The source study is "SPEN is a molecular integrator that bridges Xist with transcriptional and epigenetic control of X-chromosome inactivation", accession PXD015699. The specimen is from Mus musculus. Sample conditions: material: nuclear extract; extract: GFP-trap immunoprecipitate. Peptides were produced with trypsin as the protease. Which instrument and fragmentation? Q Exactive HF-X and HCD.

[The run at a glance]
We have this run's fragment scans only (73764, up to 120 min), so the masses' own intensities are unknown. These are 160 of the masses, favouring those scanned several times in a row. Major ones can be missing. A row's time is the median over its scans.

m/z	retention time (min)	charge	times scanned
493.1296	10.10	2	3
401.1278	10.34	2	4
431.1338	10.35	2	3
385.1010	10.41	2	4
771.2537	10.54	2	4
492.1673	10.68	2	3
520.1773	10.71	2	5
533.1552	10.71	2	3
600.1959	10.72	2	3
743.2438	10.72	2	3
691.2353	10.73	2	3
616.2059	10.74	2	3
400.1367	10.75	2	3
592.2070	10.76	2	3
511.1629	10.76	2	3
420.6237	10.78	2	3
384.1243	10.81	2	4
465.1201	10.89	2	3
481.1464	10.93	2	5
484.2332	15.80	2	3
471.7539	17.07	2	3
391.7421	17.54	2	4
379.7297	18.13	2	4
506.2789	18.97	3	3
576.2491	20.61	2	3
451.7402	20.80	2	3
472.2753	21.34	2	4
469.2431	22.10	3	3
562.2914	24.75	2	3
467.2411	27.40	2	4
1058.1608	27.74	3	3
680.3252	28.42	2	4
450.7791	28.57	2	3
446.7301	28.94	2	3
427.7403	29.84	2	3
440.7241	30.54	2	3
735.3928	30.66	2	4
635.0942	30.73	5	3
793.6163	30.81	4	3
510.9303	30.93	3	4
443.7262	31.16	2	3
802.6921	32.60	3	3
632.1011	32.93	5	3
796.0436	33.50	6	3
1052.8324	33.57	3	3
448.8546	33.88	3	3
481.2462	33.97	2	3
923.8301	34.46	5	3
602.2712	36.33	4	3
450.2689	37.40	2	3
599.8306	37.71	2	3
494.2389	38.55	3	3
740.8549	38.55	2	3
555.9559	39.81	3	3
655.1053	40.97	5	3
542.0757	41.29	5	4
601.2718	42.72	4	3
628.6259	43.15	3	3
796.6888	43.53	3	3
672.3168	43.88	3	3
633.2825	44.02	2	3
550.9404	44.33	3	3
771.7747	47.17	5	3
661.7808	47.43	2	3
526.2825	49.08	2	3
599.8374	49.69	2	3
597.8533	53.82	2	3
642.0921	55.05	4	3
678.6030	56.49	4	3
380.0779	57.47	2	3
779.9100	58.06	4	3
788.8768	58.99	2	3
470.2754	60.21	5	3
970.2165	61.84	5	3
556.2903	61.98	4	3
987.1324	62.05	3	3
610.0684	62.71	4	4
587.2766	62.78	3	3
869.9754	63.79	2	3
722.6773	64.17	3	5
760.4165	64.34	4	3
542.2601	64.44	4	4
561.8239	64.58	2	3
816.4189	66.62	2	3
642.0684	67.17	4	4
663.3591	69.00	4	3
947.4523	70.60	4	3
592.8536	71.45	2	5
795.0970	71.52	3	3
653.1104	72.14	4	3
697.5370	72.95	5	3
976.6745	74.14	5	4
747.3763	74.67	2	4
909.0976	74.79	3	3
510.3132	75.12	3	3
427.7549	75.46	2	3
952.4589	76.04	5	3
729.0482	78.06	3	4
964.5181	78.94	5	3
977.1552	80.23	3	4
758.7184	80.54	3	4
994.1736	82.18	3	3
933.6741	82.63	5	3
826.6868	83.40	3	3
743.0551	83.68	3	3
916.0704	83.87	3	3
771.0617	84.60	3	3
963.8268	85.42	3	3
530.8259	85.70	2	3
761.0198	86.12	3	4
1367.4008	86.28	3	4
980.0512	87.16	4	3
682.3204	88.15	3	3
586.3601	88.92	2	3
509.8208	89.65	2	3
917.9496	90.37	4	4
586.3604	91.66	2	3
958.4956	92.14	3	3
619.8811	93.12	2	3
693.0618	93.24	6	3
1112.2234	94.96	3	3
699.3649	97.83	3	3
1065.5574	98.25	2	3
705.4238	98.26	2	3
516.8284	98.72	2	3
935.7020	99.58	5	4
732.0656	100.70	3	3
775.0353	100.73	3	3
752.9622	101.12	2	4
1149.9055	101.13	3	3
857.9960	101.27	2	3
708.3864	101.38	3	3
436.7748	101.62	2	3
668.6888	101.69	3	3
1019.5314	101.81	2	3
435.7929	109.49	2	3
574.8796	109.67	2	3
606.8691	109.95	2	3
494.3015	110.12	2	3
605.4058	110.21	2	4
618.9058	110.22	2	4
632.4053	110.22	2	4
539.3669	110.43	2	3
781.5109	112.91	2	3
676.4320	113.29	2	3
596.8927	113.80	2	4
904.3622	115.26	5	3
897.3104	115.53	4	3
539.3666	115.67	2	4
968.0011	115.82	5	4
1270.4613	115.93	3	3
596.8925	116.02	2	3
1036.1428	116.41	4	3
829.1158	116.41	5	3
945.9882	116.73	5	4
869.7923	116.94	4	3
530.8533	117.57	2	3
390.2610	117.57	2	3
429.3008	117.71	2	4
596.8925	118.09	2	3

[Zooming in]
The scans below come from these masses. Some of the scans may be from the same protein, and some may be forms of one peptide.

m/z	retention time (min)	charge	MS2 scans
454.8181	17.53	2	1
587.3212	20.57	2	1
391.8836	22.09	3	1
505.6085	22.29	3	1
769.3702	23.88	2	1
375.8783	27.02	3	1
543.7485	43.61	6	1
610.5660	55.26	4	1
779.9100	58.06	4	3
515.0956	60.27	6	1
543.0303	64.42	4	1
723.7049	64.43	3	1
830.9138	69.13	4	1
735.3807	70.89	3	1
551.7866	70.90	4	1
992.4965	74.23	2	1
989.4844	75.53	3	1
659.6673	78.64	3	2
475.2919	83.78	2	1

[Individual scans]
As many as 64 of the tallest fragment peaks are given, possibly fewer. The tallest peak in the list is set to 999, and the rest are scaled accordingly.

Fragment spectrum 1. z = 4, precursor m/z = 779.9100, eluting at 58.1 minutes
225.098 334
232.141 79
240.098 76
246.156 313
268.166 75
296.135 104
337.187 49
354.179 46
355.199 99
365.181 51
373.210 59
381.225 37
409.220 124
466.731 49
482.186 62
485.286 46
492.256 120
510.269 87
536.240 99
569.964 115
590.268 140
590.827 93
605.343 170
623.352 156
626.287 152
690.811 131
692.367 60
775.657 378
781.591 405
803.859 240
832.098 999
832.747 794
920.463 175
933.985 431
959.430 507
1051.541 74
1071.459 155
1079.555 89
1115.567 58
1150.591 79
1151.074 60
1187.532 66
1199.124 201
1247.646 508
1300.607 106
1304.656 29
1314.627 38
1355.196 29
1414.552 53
Candidate sequences:
#1 HSALTIPPAAGPHPFASFHPGLNPLERER (fairly confident)
Source protein: Arginine-glutamic acid dipeptide repeats protein (Rere, Q80TZ9)
Peak labels:
225.098  b2+
268.166  int. PGL
296.135  b3+
337.187  int. PPAA
373.210  int. SALT
381.225  a4+
409.220  b4+
492.256  b5-H2O+
510.269  b5+
590.827  y10++
605.343  b6-H2O+
623.352  b6+
775.657  prec-NH3++++
832.098  y23+++
933.985  y16++
1079.555  y19++
1150.591  y21++
1151.074  b23-NH3++
1199.124  y22++
1247.646  y23++

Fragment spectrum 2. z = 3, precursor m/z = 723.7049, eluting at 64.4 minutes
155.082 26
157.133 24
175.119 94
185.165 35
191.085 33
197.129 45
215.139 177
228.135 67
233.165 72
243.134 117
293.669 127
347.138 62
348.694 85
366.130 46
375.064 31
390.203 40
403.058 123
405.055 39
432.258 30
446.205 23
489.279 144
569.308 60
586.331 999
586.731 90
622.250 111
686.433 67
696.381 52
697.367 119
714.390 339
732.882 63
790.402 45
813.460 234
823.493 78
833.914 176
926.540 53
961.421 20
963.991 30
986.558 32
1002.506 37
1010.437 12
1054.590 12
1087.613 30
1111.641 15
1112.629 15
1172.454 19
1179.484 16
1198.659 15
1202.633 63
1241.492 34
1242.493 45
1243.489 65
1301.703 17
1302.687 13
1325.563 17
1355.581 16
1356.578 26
Candidate sequences:
#1 ELFISDYVDTYHAAALRGK (confident)
Source protein: Arginine-glutamic acid dipeptide repeats protein (Rere, Q80TZ9)
Peak labels:
215.139  a2+
243.134  b2+
366.130  int. SDY
390.203  b3+
686.433  y7+
732.882  y13++
790.402  y14++
823.493  y8+
833.914  y15++
963.991  y17++
986.558  y9+
1087.613  y10+
1202.633  y11+
1301.703  y12+

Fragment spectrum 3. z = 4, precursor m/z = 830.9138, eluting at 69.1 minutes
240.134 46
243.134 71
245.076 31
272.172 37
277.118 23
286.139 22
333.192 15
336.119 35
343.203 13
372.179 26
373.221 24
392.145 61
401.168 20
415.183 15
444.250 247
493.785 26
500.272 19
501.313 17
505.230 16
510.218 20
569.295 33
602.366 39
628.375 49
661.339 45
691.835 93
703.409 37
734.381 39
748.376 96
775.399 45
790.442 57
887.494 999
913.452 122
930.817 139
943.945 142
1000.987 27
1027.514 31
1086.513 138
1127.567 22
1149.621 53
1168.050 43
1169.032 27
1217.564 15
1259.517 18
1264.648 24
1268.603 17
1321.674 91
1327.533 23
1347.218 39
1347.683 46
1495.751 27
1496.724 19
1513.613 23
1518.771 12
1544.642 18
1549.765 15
Candidate sequences:
#1 LEEKKPPEADMNIFEDIGDYVPSTTKTPR (confident)
Source protein: Protein Red (Ik, Q9Z1M8)
Peak labels:
243.134  b2+
245.076  int. ED
272.172  y2+
277.118  int. FE
286.139  int. DIG
336.119  int. GDY
343.203  y6-H2O++
372.179  b3+
373.221  y3+
392.145  int. FED
401.168  int. DIGD
415.183  int. EDIG
444.250  y8++
493.785  y9++
500.272  b4+
501.313  y4+
505.230  int. IFED
510.218  int. PPEAD
569.295  b10++
602.366  y5+
628.375  b5+
661.339  y12++
691.835  b12++
703.409  y6+
748.376  b13++
775.399  y14++
790.442  y7+
887.494  y8+
913.452  y16++
943.945  b16++
1086.513  b19++
1149.621  y10+
1168.050  b20++
1217.564  b21++
1264.648  y11+
1268.603  b11+
1321.674  y12+
1495.751  b13+
1549.765  y14+

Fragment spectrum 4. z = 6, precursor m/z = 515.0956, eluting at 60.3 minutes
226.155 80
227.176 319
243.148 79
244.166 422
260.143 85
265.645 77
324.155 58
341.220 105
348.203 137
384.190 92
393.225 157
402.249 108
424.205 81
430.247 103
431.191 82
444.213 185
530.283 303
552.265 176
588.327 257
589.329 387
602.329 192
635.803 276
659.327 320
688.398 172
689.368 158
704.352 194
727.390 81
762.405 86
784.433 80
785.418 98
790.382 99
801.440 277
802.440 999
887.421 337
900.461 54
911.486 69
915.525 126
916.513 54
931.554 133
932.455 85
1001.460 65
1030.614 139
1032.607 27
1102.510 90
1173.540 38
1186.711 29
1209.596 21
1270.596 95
Candidate sequences:
#1 MKPGFEVKPPELDPLHPATNPMEHFAR (fairly confident)
Source protein: Arginine-glutamic acid dipeptide repeats protein (Rere, Q80TZ9)
Peak labels:
260.143  b2+
265.645  y4++
324.155  int. PPE
348.203  int. PLH
384.190  int. PATN
393.225  y3+
424.205  y11+++
430.247  int. KPGF
431.191  int. PGFE
444.213  y7++
530.283  y4+
552.265  int. PPELD
635.803  y11++
659.327  y5+
887.421  y7+
900.461  b8-NH3+
1001.460  y8+
1102.510  y9+
1173.540  y10+
1270.596  y11+

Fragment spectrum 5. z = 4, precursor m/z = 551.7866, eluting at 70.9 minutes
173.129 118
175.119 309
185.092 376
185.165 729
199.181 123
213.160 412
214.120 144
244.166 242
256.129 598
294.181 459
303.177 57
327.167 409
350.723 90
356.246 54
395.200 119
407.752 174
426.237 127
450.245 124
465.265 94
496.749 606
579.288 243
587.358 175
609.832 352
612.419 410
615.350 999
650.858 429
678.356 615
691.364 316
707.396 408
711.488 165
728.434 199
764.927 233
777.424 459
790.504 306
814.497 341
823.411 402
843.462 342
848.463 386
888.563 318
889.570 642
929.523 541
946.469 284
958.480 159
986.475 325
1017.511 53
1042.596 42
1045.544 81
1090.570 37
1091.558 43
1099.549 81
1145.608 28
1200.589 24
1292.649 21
Candidate sequences:
#1 ARVDSFFYILGYNPETRR (fairly confident)
Source protein: Arginine-glutamic acid dipeptide repeats protein (Rere, Q80TZ9)
Peak labels:
175.119  y1+
496.749  y8++
609.832  y10++
691.364  y11++
823.411  b7+
958.480  a8+
986.475  b8+
1099.549  b9+

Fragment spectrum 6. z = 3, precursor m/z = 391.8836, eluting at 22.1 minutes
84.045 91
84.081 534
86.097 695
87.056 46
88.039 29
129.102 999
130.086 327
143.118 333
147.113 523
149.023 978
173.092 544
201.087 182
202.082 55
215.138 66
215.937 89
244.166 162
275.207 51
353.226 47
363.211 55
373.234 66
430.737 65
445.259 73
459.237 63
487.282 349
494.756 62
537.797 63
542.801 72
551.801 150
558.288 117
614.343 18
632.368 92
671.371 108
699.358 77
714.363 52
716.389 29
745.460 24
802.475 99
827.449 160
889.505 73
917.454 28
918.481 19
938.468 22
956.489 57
Candidate sequences:
#1 AELDRQWKK (confident)
Source protein: Protein Red (Ik, Q9Z1M8)
Peak labels:
84.045  E-H2O immonium
84.081  K-NH3 immonium
86.097  L/I immonium
88.039  D immonium
129.102  y1-H2O+
130.086  y1-NH3+
147.113  y1+
173.092  a2+
201.087  b2+
275.207  y2+
373.234  y5++
430.737  y6++
487.282  y7++
542.801  y8-H2O++
551.801  y8++
745.460  y5+

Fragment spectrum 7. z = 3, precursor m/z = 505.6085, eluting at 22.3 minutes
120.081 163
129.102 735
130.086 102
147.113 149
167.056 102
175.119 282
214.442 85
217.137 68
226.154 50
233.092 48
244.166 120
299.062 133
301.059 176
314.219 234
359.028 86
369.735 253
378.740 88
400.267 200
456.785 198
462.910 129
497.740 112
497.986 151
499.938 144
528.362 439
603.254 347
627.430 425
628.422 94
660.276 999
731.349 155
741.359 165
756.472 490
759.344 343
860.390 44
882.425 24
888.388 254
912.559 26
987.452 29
Candidate sequences:
#1 RMEADGVEVKRPK (confident)
Source protein: Protein Red (Ik, Q9Z1M8)
Peak labels:
129.102  y1-H2O+
130.086  y1-NH3+
147.113  y1+
226.154  y2-H2O+
244.166  y2+
314.219  y5++
369.735  y6-H2O++
378.740  y6++
400.267  y3+
456.785  y8++
499.938  prec-NH3+++
528.362  y4+
603.254  b5+
627.430  y5+
660.276  b6+
731.349  a7+
756.472  y6+
759.344  b7+
860.390  a8+
888.388  b8+
912.559  y8+
987.452  b9+

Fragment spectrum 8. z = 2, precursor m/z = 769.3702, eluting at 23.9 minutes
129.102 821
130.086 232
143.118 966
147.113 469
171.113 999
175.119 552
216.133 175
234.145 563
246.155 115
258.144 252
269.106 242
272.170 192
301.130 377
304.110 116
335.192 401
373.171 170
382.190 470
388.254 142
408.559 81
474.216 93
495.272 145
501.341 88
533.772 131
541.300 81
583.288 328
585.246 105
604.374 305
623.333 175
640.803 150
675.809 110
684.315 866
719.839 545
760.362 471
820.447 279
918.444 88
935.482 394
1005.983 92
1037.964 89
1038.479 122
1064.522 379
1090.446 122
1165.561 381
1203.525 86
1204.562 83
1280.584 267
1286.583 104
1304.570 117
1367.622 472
Candidate sequences:
#1 VASDTEDTDRITSK (confident)
Source protein: Arginine-glutamic acid dipeptide repeats protein (Rere, Q80TZ9)
Peak labels:
129.102  y1-H2O+
130.086  y1-NH3+
143.118  a2+
147.113  y1+
171.113  b2+
216.133  y2-H2O+
234.145  y2+
258.144  b3+
335.192  y3+
373.171  b4+
474.216  b5+
583.288  y10++
585.246  b6-H2O+
604.374  y5+
640.803  y11++
675.809  y12-NH3++
684.315  y12++
719.839  y13++
760.362  prec-H2O++
820.447  y7+
918.444  y8-NH3+
935.482  y8+
1064.522  y9+
1090.446  b10+
1165.561  y10+
1203.525  b11+
1280.584  y11+
1286.583  b12-H2O+
1367.622  y12+

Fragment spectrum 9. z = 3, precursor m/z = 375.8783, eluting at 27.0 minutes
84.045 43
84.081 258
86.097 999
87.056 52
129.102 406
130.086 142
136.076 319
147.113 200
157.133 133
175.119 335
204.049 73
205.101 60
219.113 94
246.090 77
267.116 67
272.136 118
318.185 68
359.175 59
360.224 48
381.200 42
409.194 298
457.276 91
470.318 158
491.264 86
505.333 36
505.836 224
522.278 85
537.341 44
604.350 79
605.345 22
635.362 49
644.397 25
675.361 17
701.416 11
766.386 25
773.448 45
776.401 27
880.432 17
Candidate sequences:
#1 RDHLLMNVK (confident)
Source protein: Arginine-glutamic acid dipeptide repeats protein (Rere, Q80TZ9)
Peak labels:
84.081  K-NH3 immonium
86.097  L/I immonium
87.056  N immonium
129.102  y1-H2O+
130.086  y1-NH3+
147.113  y1+
205.101  b3++
246.090  int. MN
272.136  b2+
318.185  b5++
359.175  int. LMN
360.224  y3+
381.200  a3+
409.194  b3+
491.264  y4+
522.278  b4+
604.350  y5+
635.362  b5+

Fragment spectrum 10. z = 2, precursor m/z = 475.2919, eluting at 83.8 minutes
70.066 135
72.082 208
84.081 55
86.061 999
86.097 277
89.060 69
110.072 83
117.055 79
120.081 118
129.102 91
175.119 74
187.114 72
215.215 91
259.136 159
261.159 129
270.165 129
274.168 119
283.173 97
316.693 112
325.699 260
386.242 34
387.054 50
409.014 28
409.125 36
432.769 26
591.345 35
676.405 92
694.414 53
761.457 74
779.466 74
Candidate sequences: no confident match

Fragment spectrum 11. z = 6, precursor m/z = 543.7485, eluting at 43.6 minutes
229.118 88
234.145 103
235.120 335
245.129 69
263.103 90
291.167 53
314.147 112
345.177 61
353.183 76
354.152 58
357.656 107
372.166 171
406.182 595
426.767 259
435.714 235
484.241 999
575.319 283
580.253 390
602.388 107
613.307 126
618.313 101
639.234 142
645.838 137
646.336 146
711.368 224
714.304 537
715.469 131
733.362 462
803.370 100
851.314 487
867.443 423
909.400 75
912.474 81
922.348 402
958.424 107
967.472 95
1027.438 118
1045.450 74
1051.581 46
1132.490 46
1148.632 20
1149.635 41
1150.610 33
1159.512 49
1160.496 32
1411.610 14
Candidate sequences:
#1 PERDSEPFSNPLAPDGHDVDDPHSFHQSK (fairly confident)
Source protein: Protein Red (Ik, Q9Z1M8)
Peak labels:
234.145  y2+
235.120  int. PH
245.129  y6+++
345.177  y3-NH3+
357.656  b6++
372.166  int. HSF
406.182  b7++
435.714  y7++
484.241  y8++
580.253  b10++
646.336  y5+
714.304  b6+
733.362  y6+
909.400  y16++
958.424  b8+
967.472  y8+
1027.438  b9-H2O+
1045.450  b9+
1159.512  b10+
1411.610  y12+

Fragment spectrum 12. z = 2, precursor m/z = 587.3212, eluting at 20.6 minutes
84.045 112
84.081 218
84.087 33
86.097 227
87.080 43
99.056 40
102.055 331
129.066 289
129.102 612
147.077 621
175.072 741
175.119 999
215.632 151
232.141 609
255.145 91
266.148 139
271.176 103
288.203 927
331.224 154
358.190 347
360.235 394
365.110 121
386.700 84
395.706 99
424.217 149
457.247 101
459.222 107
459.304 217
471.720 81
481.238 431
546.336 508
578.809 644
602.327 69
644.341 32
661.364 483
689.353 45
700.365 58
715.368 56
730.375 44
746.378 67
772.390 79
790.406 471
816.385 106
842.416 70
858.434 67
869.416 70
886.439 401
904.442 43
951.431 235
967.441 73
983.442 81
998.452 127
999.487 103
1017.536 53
Candidate sequences:
#1 RLNSTQGEIR (confident)
Source protein: Arginine-glutamic acid dipeptide repeats protein (Rere, Q80TZ9)
Peak labels:
84.045  E-H2O immonium
86.097  L/I immonium
102.055  E immonium
175.119  y1+
271.176  y2-NH3+
288.203  y2+
386.700  y7-H2O++
395.706  y7++
578.809  prec-NH3++
602.327  y5+
772.390  y7-H2O+
790.406  y7+
869.416  b8-NH3+
886.439  b8+
904.442  y8+
1017.536  y9+

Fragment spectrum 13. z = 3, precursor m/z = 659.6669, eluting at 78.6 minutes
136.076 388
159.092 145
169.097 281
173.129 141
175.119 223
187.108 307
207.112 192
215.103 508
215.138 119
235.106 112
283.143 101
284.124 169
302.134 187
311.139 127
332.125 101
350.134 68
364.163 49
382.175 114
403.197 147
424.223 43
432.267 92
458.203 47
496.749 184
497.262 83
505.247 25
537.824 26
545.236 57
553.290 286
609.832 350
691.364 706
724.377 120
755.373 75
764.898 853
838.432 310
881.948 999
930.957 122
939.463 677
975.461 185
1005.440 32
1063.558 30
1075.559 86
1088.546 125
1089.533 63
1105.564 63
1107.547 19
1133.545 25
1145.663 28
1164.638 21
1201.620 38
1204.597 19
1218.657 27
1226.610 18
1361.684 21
Against scan 5, the neutral mass is about 227.14 Da lighter. The peaks in common include that scan's y1+, y8++, y10++ and y11++.
Candidate sequences:
#1 VDSFFYILGYNPETRR (confident)
Source protein: Arginine-glutamic acid dipeptide repeats protein (Rere, Q80TZ9)
Peak labels:
136.076  Y immonium
175.119  y1+
187.108  a2+
207.112  int. SF-CO
215.103  b2+
235.106  int. SF
283.143  int. FY-CO
284.124  b3-H2O+
302.134  b3+
311.139  int. FY
332.125  int. DSF-H2O
350.134  int. DSF
364.163  int. SFF-H2O
382.175  int. SFF
424.223  int. FYI
432.267  y3+
496.749  y8++
545.236  int. SFFY
553.290  y9++
609.832  y10++
691.364  y11++
755.373  y6-NH3+
764.898  y12++
838.432  y13++
881.948  y14++
939.463  y15++
975.461  y8-NH3+
1088.546  y9-NH3+
1105.564  y9+
1218.657  y10+

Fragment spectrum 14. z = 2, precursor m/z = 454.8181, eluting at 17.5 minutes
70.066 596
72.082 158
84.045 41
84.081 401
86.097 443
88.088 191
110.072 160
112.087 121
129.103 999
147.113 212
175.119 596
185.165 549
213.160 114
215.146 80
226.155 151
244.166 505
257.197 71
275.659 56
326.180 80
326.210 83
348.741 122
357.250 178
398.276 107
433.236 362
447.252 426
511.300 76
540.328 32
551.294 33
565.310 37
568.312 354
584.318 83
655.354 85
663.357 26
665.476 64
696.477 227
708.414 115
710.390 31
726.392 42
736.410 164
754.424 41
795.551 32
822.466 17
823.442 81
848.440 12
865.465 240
Candidate sequences:
#1 LVKKPVPK (confident)
Source protein: Arginine-glutamic acid dipeptide repeats protein (Rere, Q80TZ9)
Peak labels:
70.066  P immonium
72.082  V immonium
84.081  K-NH3 immonium
86.097  L/I immonium
129.103  y1-H2O+
147.113  y1+
185.165  a2+
213.160  b2+
226.155  y2-H2O+
244.166  y2+
326.210  y3-NH3+
348.741  y6++
398.276  y7++
665.476  b6+
696.477  y6+
795.551  y7+

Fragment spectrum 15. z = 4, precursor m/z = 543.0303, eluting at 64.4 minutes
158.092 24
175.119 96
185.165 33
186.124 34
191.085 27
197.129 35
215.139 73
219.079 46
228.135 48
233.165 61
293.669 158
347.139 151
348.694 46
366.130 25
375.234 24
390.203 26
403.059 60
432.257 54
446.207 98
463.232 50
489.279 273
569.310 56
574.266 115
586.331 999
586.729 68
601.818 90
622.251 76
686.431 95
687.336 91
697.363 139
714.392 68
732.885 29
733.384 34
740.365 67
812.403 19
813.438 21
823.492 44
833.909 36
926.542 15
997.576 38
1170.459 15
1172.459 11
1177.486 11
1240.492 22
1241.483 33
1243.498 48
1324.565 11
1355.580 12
Same neutral mass as scan 2, at another charge and at about the same time. Recurring here: scan 2's b3+, y7+, y8+, y13++ and y15++.
Candidate sequences:
#1 ELFISDYVDTYHAAALRGK (fairly confident)
Source protein: Arginine-glutamic acid dipeptide repeats protein (Rere, Q80TZ9)
Peak labels:
186.124  y2-H2O+
215.139  a2+
390.203  b3+
601.818  y11++
686.431  y7+
687.336  b6-H2O+
732.885  y13++
733.384  y13++ isotope
823.492  y8+
833.909  y15++

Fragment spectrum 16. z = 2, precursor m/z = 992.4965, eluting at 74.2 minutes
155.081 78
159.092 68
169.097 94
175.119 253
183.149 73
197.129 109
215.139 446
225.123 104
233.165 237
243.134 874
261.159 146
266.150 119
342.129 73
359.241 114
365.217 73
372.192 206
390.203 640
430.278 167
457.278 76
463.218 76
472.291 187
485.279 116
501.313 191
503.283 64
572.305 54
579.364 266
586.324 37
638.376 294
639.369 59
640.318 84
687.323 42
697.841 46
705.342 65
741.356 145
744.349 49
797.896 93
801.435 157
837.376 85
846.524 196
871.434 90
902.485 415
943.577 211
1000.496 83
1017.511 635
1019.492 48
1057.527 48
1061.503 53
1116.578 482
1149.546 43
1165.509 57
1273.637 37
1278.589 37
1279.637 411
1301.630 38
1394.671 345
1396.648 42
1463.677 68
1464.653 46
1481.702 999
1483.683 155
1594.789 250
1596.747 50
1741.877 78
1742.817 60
Against scan 15, this peptide measures about 185.11 Da lighter. Recurring here: scan 15's b3+. Moved by the same mass, divided by the ion's charge: that scan's y7+ to 501.313 (y5+ here), y8+ to 638.376 (y6+ here), y13++ to 640.318 (y11++ here), y15++ to 741.356 (y13++ here).
Candidate sequences:
#1 ELFISDYVDTYHAAALR (confident)
Source protein: Arginine-glutamic acid dipeptide repeats protein (Rere, Q80TZ9)
Peak labels:
175.119  y1+
215.139  a2+
225.123  b2-H2O+
233.165  int. LF-CO
243.134  b2+
261.159  int. LF
359.241  y3+
372.192  b3-H2O+
390.203  b3+
430.278  y4+
463.218  int. FISD
485.279  b4-H2O+
501.313  y5+
503.283  b4+
572.305  b5-H2O+
638.376  y6+
640.318  y11++
697.841  y12++
705.342  b6+
741.356  y13++
797.896  y14++
801.435  y7+
871.434  y15++
902.485  y8+
1000.496  y9-NH3+
1017.511  y9+
1116.578  y10+
1279.637  y11+
1394.671  y12+
1463.677  y13-H2O+
1481.702  y13+
1483.683  b12+
1594.789  y14+

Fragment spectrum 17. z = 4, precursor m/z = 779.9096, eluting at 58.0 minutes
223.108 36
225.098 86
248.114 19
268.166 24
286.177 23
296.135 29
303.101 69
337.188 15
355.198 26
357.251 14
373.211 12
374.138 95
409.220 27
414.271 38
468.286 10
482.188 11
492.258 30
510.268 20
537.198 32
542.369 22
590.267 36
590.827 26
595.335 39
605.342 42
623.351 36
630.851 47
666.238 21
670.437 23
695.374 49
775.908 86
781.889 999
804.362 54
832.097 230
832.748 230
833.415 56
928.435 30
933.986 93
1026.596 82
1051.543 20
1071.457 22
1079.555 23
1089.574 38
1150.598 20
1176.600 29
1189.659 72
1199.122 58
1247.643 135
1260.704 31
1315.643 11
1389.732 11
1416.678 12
Same precursor as scan 1 and at about the same time. Recurring here: scan 1's b6+, y10++, y16++, y19++, y21++, y22++, y23++ and y23+++.
Candidate sequences:
#1 HSALTIPPAAGPHPFASFHPGLNPLERER (fairly confident)
Source protein: Arginine-glutamic acid dipeptide repeats protein (Rere, Q80TZ9)
Peak labels:
225.098  b2+
268.166  int. PGL
286.177  int. ALT
296.135  b3+
337.188  int. PPAA
373.211  int. SALT
409.220  b4+
492.258  b5-H2O+
510.268  b5+
590.827  y10++
605.342  b6-H2O+
623.351  b6+
832.097  y23+++
933.986  y16++
1079.555  y19++
1150.598  y21++
1199.122  y22++
1247.643  y23++

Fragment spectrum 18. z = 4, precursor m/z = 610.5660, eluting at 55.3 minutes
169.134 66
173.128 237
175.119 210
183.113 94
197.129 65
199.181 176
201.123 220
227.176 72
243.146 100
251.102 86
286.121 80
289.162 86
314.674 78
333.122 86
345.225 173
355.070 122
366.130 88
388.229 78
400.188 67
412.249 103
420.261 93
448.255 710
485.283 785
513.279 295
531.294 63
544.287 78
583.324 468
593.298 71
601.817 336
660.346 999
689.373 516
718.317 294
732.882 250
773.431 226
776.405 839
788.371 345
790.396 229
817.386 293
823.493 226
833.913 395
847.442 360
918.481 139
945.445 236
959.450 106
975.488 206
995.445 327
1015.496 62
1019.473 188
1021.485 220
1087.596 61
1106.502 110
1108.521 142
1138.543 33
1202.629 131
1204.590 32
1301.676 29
Against scan 2, the neutral mass is about 270.14 Da heavier. Shared peaks include that scan's y8+, y10+, y11+, y13++, y14++ and y15++. Shifted by that mass: scan 2's b2+ to 513.279 (b4+ here), b3+ to 660.346 (b5+ here).
Candidate sequences:
#1 NRELFISDYVDTYHAAALRGK (confident)
Source protein: Arginine-glutamic acid dipeptide repeats protein (Rere, Q80TZ9)
Peak labels:
366.130  int. SDY
400.188  b3+
412.249  y8++
485.283  a4+
513.279  b4+
593.298  y11-NH3++
601.817  y11++
660.346  b5+
732.882  y13++
773.431  b6+
790.396  y14++
823.493  y8+
833.913  y15++
975.488  b8+
1087.596  y10+
1138.543  b9+
1202.629  y11+

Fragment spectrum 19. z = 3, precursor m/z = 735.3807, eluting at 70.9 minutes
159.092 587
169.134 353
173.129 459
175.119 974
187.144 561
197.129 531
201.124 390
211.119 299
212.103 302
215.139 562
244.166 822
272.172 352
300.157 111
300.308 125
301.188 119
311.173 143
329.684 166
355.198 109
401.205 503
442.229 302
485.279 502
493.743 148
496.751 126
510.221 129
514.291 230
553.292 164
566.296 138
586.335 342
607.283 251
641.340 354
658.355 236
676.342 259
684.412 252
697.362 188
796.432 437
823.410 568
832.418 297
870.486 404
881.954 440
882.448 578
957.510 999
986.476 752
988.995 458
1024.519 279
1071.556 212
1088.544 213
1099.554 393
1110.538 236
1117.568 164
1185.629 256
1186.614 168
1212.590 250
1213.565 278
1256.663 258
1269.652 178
Same neutral mass as scan 5, in a different charge state and at about the same time. Shared peaks include that scan's b7+, b8+, b9+, y1+ and y8++.
Candidate sequences:
#1 ARVDSFFYILGYNPETRR (confident)
Source protein: Arginine-glutamic acid dipeptide repeats protein (Rere, Q80TZ9)
Peak labels:
175.119  y1+
211.119  b2-NH3+
329.684  y5++
493.743  b8++
496.751  y8++
553.292  y9++
641.340  y5-NH3+
658.355  y5+
676.342  b6+
823.410  b7+
881.954  y14++
882.448  y14++ isotope
986.476  b8+
988.995  y16++
1088.544  y9-NH3+
1099.554  b9+
1269.652  b11+

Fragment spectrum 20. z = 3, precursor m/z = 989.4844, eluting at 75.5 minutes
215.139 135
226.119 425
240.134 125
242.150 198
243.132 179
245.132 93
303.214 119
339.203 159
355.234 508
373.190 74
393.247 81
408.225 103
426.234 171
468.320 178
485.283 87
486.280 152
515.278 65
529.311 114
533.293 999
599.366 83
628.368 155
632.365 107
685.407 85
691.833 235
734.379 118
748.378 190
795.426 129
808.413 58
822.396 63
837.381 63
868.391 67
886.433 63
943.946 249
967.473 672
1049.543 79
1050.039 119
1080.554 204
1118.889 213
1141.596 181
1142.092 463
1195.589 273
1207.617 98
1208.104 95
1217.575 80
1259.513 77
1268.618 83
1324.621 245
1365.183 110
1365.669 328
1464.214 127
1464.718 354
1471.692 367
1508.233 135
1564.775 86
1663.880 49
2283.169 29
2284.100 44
Against scan 3, the neutral mass is about 354.19 Da lighter. Recurring here: that scan's b2+, b5+, b11+, b12++, b13++, b16++ and b21++. Moved by the same mass: that scan's y8+ to 533.293 (y5+ here), y10+ to 795.426 (y7+ here), y12+ to 967.473 (y9+ here), y14+ to 1195.589 (y11+ here).
Candidate sequences:
#1 LEEKKPPEADMNIFEDIGDYVPSTTK (fairly confident)
Source protein: Protein Red (Ik, Q9Z1M8)
Peak labels:
215.139  a2+
243.132  b2+
515.278  y5-H2O+
533.293  y5+
628.368  b5+
632.365  y6+
691.833  b12++
748.378  b13++
795.426  y7+
886.433  b15++
943.946  b16++
967.473  y9+
1080.554  y10+
1195.589  y11+
1217.575  b21++
1268.618  b11+
1324.621  y12+
1471.692  y13+

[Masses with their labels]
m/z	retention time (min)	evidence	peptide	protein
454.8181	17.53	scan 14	LVKKPVPK	Rere
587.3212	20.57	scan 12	RLNSTQGEIR	Rere
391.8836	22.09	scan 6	AELDRQWKK	Ik
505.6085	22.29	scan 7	RMEADGVEVKRPK	Ik
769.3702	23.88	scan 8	VASDTEDTDRITSK	Rere
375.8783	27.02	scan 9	RDHLLMNVK	Rere
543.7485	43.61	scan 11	PERDSEPFSNPLAPDGHDVDDPHSFHQSK	Ik
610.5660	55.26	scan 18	NRELFISDYVDTYHAAALRGK	Rere
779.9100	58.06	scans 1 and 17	HSALTIPPAAGPHPFASFHPGLNPLERER	Rere
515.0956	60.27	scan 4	MKPGFEVKPPELDPLHPATNPMEHFAR	Rere
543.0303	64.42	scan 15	ELFISDYVDTYHAAALRGK	Rere
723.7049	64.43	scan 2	ELFISDYVDTYHAAALRGK	Rere
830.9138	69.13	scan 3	LEEKKPPEADMNIFEDIGDYVPSTTKTPR	Ik
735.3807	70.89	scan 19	ARVDSFFYILGYNPETRR	Rere
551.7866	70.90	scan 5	ARVDSFFYILGYNPETRR	Rere
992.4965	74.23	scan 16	ELFISDYVDTYHAAALR	Rere
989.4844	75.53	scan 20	LEEKKPPEADMNIFEDIGDYVPSTTK	Ik
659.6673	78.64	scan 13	VDSFFYILGYNPETRR	Rere
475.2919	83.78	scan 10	no label	-

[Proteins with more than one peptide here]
- Scans 1, 2, 4, 5, 8, 9, 12, 13, 14, 15, 16, 17, 18 and 19: 11 peptides of Arginine-glutamic acid dipeptide repeats protein (Rere, Q80TZ9). These scans cover residues 177-185, 224-244, 261-287, 383-390, 654-667 and 1315-1370 of its 1558 residues.
- Scans 3, 6, 7, 11 and 20: 5 peptides of Protein Red (Ik, Q9Z1M8). These scans cover residues 2-30, 306-334, 526-534 and 544-556 of its 557 residues.